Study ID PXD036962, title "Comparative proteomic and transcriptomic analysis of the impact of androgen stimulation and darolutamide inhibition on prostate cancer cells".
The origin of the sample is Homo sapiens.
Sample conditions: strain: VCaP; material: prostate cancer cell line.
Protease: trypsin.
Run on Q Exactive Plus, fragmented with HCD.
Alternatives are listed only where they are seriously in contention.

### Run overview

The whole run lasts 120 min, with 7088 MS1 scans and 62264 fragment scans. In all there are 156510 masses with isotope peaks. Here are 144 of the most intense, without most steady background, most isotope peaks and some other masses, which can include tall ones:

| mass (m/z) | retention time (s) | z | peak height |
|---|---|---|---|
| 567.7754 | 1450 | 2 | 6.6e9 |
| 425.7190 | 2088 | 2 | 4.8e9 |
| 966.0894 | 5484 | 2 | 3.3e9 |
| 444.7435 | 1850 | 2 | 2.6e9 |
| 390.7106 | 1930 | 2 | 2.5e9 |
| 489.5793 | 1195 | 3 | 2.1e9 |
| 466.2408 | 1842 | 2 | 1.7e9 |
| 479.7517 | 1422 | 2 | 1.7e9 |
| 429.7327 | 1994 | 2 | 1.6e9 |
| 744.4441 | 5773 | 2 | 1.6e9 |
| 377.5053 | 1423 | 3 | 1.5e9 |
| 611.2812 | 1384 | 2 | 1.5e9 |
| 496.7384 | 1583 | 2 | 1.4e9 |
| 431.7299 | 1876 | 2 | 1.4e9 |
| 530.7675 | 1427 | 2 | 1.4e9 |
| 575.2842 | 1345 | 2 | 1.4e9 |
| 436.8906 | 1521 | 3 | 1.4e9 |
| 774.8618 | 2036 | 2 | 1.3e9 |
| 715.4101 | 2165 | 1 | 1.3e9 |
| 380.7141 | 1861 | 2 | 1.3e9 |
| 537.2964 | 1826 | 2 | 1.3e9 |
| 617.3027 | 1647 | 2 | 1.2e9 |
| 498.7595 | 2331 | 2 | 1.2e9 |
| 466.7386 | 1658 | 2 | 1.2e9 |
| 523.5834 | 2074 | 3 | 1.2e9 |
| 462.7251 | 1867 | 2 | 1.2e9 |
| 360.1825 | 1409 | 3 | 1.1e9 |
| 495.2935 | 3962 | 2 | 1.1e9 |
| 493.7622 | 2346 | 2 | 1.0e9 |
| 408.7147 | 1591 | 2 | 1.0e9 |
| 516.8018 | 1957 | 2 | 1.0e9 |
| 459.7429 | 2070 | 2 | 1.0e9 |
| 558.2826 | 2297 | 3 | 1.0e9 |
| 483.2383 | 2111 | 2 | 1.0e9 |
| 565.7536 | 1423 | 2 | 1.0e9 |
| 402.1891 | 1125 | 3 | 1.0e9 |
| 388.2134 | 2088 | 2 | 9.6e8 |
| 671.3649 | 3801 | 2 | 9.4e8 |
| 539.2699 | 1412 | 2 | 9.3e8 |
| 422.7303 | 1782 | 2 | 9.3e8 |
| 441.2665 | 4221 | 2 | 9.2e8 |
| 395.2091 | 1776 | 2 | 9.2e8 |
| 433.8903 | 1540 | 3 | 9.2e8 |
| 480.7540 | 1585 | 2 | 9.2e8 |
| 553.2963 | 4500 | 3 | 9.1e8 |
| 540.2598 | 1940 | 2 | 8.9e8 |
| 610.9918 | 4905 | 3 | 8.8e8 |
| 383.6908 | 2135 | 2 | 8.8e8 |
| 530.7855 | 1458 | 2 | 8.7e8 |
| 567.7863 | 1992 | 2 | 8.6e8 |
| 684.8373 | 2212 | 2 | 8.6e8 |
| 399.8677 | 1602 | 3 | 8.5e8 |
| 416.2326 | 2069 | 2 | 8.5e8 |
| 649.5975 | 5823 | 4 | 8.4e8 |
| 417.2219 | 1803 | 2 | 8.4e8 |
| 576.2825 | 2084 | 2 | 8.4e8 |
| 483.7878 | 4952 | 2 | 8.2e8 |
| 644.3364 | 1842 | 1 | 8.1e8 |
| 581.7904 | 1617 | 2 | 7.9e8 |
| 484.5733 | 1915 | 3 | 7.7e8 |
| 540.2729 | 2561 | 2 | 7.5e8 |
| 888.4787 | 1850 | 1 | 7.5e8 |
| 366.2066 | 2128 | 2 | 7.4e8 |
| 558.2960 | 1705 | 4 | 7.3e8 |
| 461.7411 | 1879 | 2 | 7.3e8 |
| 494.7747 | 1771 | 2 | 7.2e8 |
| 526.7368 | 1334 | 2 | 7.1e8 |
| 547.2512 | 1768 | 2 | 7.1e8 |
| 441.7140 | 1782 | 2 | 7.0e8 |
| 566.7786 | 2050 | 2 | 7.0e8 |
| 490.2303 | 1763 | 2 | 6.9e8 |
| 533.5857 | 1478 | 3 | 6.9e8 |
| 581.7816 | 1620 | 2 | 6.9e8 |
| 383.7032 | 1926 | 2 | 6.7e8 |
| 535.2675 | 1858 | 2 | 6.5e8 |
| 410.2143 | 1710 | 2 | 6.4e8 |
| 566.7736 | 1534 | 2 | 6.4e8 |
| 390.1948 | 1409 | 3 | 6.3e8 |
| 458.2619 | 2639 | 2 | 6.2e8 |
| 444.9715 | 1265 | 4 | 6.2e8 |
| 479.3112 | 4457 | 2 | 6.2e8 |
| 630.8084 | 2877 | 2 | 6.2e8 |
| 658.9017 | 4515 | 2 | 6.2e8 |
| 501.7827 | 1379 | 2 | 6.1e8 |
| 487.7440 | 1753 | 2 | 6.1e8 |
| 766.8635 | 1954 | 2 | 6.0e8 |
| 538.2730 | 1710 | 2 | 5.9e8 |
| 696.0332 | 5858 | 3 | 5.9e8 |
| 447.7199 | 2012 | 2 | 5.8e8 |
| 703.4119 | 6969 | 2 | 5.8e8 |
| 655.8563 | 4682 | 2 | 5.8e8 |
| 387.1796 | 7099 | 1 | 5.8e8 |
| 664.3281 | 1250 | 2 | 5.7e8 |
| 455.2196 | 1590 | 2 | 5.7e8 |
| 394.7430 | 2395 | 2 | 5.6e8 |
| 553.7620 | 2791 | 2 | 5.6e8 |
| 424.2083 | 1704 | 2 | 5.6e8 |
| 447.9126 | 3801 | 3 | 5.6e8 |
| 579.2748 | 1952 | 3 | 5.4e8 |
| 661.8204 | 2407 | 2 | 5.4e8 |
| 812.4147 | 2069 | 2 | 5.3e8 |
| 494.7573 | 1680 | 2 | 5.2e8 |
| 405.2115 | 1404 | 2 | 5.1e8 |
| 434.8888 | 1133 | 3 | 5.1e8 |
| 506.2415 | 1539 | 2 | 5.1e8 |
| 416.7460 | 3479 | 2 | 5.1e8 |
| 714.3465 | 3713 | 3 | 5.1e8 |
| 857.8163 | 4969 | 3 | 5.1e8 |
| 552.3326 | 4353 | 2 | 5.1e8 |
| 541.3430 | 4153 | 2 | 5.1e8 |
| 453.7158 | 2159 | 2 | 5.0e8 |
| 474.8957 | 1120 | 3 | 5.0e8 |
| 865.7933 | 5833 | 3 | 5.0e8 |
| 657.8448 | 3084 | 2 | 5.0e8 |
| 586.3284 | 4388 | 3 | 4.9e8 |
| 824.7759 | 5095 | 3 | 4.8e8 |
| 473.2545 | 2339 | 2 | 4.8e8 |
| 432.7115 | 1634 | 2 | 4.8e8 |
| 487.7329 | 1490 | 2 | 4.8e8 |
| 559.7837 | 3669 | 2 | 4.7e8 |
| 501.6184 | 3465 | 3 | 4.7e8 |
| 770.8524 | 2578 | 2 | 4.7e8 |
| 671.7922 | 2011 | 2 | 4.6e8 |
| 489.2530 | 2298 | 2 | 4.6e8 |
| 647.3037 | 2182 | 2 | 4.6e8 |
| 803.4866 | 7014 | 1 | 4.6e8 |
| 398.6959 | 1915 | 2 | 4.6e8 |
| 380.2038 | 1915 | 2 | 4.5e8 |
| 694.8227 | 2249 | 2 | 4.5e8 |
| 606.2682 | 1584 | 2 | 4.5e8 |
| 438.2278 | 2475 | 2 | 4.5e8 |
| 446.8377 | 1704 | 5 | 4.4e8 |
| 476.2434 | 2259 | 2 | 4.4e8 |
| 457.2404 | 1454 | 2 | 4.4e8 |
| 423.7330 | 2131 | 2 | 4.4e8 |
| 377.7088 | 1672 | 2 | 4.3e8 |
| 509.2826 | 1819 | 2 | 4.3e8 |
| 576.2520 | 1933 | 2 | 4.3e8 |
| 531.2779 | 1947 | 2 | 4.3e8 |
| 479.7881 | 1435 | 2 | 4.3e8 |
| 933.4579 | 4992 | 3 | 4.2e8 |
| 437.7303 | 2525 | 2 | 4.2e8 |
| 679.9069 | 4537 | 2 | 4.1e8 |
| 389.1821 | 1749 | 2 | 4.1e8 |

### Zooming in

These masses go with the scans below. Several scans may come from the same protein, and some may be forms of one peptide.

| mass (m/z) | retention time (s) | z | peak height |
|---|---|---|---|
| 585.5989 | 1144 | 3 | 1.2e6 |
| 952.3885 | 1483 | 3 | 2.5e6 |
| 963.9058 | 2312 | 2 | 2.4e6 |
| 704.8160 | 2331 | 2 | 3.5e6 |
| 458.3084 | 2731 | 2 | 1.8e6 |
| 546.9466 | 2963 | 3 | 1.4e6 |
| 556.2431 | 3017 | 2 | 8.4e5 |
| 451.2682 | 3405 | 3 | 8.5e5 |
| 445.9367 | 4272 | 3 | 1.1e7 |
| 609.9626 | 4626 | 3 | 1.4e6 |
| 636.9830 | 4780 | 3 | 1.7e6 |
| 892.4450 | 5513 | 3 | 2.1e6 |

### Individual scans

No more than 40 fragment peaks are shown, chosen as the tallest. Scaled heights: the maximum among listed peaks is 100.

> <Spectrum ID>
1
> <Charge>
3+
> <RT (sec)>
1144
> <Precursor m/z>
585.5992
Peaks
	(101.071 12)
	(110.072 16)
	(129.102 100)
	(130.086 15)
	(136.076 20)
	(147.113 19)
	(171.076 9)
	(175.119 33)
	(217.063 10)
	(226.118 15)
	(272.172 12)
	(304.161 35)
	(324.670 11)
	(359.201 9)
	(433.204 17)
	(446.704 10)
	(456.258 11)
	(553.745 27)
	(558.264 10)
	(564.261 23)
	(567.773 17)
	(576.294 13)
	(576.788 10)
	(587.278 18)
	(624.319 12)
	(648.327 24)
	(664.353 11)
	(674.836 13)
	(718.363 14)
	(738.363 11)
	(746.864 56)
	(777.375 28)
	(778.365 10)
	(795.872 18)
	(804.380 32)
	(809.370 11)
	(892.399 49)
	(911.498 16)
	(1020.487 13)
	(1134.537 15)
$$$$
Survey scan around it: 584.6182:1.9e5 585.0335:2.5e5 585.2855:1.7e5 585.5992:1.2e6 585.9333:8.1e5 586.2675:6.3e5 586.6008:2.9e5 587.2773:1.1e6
Peptide call: M(+15.99)N(+0.98)GSTLNKDESKEER
Reliability: 0.99
Fragment annotation:
y1: 175.119
y2: 304.161
y3: 433.204
y5: 648.327
y5(2+): 324.670
y6: 777.375
y7: 892.399
y7(2+): 446.704
y8: 1020.487
y9: 1134.537
y9(2+): 567.773
y10(2+): 624.319
y11(2+): 674.836
y12(2+): 718.363
y13(2+): 746.864
y14(2+): 804.380
y14-NH3(2+): 795.872

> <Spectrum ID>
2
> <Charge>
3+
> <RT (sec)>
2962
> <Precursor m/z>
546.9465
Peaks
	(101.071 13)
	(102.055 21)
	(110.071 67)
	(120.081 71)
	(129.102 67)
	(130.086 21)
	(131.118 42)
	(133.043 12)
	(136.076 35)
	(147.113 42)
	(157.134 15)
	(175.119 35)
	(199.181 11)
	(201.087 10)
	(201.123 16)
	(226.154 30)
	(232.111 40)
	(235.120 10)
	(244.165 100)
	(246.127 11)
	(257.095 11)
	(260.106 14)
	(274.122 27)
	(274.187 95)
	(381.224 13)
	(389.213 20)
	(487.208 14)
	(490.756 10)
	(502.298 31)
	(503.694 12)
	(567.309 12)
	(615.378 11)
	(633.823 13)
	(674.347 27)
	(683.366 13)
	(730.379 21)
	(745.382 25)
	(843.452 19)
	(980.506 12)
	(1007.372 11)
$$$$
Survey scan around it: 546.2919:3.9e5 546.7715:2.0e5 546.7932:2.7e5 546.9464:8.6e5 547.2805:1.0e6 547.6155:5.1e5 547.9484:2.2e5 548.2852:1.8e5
Peptide call: IC(+57.02)VANTHLYWHPK
Reliability: 0.99
Fragment annotation:
y1: 147.113
y2: 244.165
y3: 381.224
y4: 567.309
y6: 843.452
y7: 980.506
y7(2+): 490.756
y10(2+): 633.823
b2: 274.122
y1-H2O: 129.102
y1-NH3: 130.086
y2-H2O: 226.154
y11-H2O(2+): 674.347
a2: 246.127
int(C(+57.02)V-CO): 232.111
int(HP): 235.120
int(C(+57.02)V): 260.106
int(YWH): 487.208
imm. H: 110.071
imm. C(cam): 133.043
imm. Y: 136.076

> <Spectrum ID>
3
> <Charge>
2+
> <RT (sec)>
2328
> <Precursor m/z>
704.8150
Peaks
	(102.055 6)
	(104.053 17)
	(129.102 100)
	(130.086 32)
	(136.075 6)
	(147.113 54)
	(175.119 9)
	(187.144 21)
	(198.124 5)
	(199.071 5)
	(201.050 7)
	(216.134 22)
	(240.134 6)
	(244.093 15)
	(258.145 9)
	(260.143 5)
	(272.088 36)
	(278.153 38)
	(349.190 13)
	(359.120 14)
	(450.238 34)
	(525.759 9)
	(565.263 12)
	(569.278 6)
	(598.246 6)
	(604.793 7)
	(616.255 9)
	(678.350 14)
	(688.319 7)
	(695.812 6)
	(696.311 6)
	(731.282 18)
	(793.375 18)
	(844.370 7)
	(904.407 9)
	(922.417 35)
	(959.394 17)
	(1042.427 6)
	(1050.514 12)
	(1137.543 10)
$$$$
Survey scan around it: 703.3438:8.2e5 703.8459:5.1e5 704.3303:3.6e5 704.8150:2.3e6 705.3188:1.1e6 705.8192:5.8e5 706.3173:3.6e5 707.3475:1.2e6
Peptide call: (+27.99)-GDASKEDIDTAMK
Reliability: 0.90
Fragment annotation:
y1: 147.113
y2: 278.153
y3: 349.190
y4: 450.238
y5: 565.263
y6: 678.350
y7: 793.375
y8: 922.417
y9: 1050.514
y9(2+): 525.759
y10: 1137.543
y10(2+): 569.278
y11(2+): 604.793
b2: 201.050
b3: 272.088
b4: 359.120
b6: 616.255
b7: 731.282
b8: 844.370
b9: 959.394
y1-H2O: 129.102
y1-NH3: 130.086
y2-H2O: 260.143
y8-H2O: 904.407
b6-H2O: 598.246
b10-H2O: 1042.427
a3: 244.093
precursor-H2O(2+): 695.812
int(SK-H2O): 198.124
int(SK): 216.134
int(KE-H2O): 240.134
int(KE): 258.145
imm. E: 102.055
imm. M: 104.053
precursor-H2O(2+)+i: 696.311

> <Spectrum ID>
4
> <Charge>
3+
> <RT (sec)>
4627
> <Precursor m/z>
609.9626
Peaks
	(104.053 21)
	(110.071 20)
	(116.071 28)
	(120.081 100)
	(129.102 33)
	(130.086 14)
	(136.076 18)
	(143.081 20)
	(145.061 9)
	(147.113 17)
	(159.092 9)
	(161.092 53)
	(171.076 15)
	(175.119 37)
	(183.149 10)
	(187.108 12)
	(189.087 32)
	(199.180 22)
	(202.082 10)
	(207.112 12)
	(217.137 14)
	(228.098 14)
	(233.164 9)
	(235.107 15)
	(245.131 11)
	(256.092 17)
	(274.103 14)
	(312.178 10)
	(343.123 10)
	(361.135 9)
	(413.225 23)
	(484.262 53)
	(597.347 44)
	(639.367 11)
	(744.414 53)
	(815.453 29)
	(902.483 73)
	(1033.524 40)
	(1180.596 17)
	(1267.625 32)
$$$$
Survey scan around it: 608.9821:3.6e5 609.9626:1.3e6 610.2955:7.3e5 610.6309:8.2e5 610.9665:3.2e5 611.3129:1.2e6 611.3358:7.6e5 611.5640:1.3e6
Peptide call: TSGTDVSFMSAFLATHR
Reliability: 0.99
Fragment annotation:
y1: 175.119
y2: 312.178
y3: 413.225
y4: 484.262
y5: 597.347
y6: 744.414
y7: 815.453
y8: 902.483
y9: 1033.524
y10: 1180.596
y11: 1267.625
b2: 189.087
b2-H2O: 171.076
b3-H2O: 228.098
a2: 161.092
int(SG): 145.061
int(VS): 187.108
int(SF-CO): 207.112
int(SF): 235.107
int(GTD-H2O): 256.092
int(GTD): 274.103
int(SGTD): 361.135
imm. M: 104.053
imm. H: 110.071
imm. F: 120.081

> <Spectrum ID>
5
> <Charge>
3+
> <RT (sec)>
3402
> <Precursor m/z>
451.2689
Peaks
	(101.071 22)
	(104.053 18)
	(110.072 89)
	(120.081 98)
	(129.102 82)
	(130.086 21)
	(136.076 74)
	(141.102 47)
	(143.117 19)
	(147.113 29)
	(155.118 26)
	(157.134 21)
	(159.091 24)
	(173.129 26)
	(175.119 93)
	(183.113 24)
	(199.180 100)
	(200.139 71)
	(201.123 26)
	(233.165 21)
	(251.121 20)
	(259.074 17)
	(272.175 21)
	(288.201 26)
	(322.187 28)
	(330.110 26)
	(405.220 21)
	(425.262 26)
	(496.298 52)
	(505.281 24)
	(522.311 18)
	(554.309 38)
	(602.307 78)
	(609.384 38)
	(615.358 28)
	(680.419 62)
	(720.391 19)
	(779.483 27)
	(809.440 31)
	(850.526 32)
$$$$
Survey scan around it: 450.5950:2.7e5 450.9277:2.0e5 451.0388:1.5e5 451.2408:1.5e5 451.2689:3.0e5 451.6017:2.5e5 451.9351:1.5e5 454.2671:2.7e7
Peptide call: LIQM(+15.99)AVALAHIR
Reliability: 0.99
Fragment annotation:
y1: 175.119
y2: 288.201
y3: 425.262
y4: 496.298
y5: 609.384
y6: 680.419
y7: 779.483
y8: 850.526
a2: 199.180
int(LAH): 322.187
imm. Q: 101.071
imm. M: 104.053
imm. H: 110.072

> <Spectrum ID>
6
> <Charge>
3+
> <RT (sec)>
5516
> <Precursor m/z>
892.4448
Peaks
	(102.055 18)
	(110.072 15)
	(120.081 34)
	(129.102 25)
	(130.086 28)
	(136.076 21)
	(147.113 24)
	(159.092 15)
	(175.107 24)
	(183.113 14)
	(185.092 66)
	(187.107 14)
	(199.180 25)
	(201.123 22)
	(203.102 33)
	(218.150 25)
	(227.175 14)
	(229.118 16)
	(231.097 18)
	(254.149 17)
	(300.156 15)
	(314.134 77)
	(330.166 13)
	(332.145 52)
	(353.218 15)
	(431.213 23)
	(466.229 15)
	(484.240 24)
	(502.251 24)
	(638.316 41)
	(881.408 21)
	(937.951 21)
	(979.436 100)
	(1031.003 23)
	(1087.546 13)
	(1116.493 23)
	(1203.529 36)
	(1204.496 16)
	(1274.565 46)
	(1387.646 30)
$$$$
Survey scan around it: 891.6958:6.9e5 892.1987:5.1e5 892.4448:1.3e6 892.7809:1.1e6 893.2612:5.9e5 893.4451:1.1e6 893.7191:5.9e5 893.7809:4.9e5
Peptide call: TTEVAISVLSTWLASHPEDFGSEAK
Reliability: 0.99
Fragment annotation:
y1: 147.113
y2: 218.150
y6: 638.316
y9: 979.436
y10: 1116.493
y11: 1203.529
y12: 1274.565
y13: 1387.646
y16(2+): 881.408
y17(2+): 937.951
y19(2+): 1031.003
y20(2+): 1087.546
b2: 203.102
b3: 332.145
b4: 431.213
b5: 502.251
y1-H2O: 129.102
y1-NH3: 130.086
y2-NH3: 201.123
y3-NH3: 330.166
b2-H2O: 185.092
b3-H2O: 314.134
b5-H2O: 484.240
a2: 175.107
int(SV): 187.107
int(EV): 229.118
int(TE): 231.097
int(EVA): 300.156
imm. E: 102.055
imm. H: 110.072
imm. F: 120.081
imm. W: 159.092

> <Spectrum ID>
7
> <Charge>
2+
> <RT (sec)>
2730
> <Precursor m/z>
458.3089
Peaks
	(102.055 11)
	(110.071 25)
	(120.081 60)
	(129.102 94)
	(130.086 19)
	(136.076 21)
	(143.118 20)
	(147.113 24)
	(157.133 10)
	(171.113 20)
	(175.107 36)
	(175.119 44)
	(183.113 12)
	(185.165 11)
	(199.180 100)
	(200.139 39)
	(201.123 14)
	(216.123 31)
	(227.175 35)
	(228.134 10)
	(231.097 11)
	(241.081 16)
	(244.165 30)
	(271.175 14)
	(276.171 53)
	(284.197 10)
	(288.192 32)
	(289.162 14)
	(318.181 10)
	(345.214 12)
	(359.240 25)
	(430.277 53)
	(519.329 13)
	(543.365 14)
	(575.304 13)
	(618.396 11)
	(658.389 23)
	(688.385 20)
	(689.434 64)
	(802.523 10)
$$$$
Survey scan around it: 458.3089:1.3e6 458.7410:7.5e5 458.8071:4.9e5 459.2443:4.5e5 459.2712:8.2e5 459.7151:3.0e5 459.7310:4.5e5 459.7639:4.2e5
Peptide call: IIAVFKPK
Reliability: 0.90
Fragment annotation:
y1: 147.113
y2: 244.165
y4: 519.329
y5: 618.396
y6: 689.434
y7: 802.523
b2: 227.175
y1-H2O: 129.102
y1-NH3: 130.086
a2: 199.180
int(IAV): 284.197
int(AVF): 318.181
imm. F: 120.081
Likely interfering peptide: EEDLAALR, 2+, precursor 458.74. Ions: y1 175.119, y3 359.240, y4 430.277, y5 543.365, y6 658.389

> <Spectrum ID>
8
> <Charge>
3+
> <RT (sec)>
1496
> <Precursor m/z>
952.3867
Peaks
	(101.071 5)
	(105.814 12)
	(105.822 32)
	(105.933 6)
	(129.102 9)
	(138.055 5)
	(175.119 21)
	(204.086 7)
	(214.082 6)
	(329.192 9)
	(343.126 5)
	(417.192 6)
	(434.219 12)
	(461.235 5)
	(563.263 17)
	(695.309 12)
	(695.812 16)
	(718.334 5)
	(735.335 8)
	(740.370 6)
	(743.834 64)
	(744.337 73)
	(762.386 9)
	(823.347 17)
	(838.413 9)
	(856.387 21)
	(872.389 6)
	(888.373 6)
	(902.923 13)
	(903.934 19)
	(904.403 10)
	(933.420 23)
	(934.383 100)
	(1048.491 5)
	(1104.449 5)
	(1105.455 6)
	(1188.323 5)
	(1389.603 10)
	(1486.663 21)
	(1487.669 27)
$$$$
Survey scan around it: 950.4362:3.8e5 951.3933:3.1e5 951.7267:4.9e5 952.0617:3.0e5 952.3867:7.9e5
Peptide call: no peptide assigned

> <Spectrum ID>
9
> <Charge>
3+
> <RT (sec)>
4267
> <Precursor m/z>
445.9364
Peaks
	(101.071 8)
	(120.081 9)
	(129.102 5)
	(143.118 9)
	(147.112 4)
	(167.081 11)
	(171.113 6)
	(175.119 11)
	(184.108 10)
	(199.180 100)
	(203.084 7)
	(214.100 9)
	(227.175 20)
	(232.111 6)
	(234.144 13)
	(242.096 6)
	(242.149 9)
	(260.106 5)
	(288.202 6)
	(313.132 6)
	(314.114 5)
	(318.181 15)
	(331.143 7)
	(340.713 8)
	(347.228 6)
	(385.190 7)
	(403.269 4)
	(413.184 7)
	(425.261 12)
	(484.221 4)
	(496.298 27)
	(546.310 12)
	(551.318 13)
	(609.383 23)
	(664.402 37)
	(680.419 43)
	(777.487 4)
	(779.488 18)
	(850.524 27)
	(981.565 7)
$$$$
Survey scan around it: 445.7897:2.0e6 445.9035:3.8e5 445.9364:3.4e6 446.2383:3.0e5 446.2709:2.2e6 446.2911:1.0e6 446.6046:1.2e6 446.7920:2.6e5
Relative to scan 5, the neutral mass is about 16.00 Da lighter. Recurring here: that scan's y1, y2, y3, y4, y5, y6, y7 and y8.
Peptide call: LIQMAVALAHIR
Reliability: 0.99
Fragment annotation:
y1: 175.119
y2: 288.202
y3: 425.261
y4: 496.298
y5: 609.383
y6: 680.419
y6(2+): 340.713
y7: 779.488
y8: 850.524
y9: 981.565
b2: 227.175
a2: 199.180
int(AV-CO): 143.118
int(AV): 171.113
int(MA): 203.084
int(QM-CO): 232.111
int(IQ): 242.149
int(QM): 260.106
int(QMA): 331.143
imm. Q: 101.071

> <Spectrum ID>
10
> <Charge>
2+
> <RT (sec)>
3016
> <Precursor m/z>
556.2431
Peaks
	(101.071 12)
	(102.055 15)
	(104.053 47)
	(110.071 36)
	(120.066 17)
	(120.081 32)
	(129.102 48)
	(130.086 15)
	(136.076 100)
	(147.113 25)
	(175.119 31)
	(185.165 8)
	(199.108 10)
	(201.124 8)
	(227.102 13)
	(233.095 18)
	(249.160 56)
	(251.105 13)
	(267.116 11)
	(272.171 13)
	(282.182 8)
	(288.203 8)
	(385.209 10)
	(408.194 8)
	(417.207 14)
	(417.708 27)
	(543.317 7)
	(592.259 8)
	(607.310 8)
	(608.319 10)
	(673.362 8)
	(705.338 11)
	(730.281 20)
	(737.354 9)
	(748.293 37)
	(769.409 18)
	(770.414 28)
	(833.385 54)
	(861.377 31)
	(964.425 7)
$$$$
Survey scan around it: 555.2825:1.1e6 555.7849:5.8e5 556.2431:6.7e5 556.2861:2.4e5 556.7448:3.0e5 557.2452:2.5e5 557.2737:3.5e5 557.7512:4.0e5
Peptide call: DREEMSIMT
Reliability: 0.90
Fragment annotation:
y1: 120.066
y2: 251.105
b6: 748.293
b7: 861.377
y1-H2O: 102.055
y2-H2O: 233.095
b6-H2O: 730.281
a7: 833.385
imm. M: 104.053

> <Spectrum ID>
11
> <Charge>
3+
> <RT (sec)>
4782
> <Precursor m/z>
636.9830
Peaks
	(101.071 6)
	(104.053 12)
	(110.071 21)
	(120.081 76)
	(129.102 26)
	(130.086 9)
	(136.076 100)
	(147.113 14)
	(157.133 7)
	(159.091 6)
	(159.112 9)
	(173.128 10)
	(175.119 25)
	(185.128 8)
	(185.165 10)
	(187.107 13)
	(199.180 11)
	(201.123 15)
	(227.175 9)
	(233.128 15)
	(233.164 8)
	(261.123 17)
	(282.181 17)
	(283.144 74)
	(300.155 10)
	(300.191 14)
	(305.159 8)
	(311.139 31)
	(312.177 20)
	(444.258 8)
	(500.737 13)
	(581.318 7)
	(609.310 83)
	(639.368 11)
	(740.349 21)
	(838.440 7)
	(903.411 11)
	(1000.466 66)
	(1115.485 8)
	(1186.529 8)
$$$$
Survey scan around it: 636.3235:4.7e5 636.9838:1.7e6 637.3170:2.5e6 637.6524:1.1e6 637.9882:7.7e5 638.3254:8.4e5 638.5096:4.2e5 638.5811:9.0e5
Peptide call: YFLSVLADPYMPAEHR
Reliability: 0.99
Fragment annotation:
y1: 175.119
y2: 312.177
y5: 609.310
y5(2+): 305.159
y6: 740.349
y7: 903.411
y8: 1000.466
y8(2+): 500.737
y9: 1115.485
y10: 1186.529
b2: 311.139
a2: 283.144
int(LA-CO): 157.133
int(SV-CO): 159.112
int(LS-CO): 173.128
int(LA): 185.128
int(SV): 187.107
int(LS): 201.123
int(PY-CO): 233.128
int(PY): 261.123
int(LSV-H2O): 282.181
int(LAD): 300.155
int(LSV): 300.191
imm. M: 104.053
imm. H: 110.071
imm. F: 120.081
imm. Y: 136.076

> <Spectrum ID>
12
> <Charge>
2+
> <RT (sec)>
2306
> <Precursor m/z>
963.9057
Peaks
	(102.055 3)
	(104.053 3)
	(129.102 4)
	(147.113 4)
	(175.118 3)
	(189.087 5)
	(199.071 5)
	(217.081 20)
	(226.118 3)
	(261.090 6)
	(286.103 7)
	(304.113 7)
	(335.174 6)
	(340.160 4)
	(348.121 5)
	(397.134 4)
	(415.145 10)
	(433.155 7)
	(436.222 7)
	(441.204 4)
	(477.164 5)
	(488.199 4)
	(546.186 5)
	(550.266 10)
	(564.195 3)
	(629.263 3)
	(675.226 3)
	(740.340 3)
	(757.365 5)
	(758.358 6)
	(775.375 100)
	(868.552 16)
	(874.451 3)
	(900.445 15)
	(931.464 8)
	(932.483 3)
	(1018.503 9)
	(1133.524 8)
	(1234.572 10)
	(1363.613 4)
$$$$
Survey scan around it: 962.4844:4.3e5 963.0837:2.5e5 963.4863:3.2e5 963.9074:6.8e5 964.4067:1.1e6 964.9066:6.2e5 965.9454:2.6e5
Peptide call: SESEMETDSGVPQNTGMK
Reliability: 0.99
Fragment annotation:
y1: 147.113
y3: 335.174
y4: 436.222
y5: 550.266
y7: 775.375
y8: 874.451
y9: 931.464
y10: 1018.503
y11: 1133.524
y12: 1234.572
y13: 1363.613
b2: 217.081
b3: 304.113
b4: 433.155
b5: 564.195
y1-H2O: 129.102
y7-H2O: 757.365
b2-H2O: 199.071
b3-H2O: 286.103
b4-H2O: 415.145
b5-H2O: 546.186
b6-H2O: 675.226
a2: 189.087
int(PQ): 226.118
int(EM): 261.090
int(PQN): 340.160
int(SEM): 348.121
int(ESEM): 477.164
imm. E: 102.055
imm. M: 104.053

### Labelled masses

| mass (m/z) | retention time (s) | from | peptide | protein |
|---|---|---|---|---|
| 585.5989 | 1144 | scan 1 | M(+15.99)N(+0.98)GSTLNKDESKEER | USP48 |
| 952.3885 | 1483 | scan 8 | unknown | - |
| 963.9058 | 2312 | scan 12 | SESEMETDSGVPQNTGMK | LARP7 |
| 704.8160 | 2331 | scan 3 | (+27.99)-GDASKEDIDTAMK | HADH |
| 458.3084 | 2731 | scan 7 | IIAVFKPK | PI4K2A |
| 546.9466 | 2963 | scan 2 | IC(+57.02)VANTHLYWHPK | PDE12 |
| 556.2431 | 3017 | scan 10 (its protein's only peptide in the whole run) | DREEMSIMT | IFT22 (rests on one peptide) |
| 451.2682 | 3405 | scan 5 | LIQM(+15.99)AVALAHIR | PDE12 |
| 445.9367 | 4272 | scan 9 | LIQMAVALAHIR | PDE12 |
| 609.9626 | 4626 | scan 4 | TSGTDVSFMSAFLATHR | RGL2 |
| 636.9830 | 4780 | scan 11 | YFLSVLADPYMPAEHR | RPTOR |
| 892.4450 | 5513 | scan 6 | TTEVAISVLSTWLASHPEDFGSEAK | RGL2 |

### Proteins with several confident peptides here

- Scans 2, 5 and 9: 2 peptides of 2',5'-phosphodiesterase 12 (PDE12, Q6L8Q7). These scans cover residues 450-462 and 468-479 of its 609 residues.
- Scans 4 and 6: 2 peptides of Ral guanine nucleotide dissociation stimulator-like 2 (RGL2, O15211). These scans cover residues 109-125 and 155-179 of its 777 residues.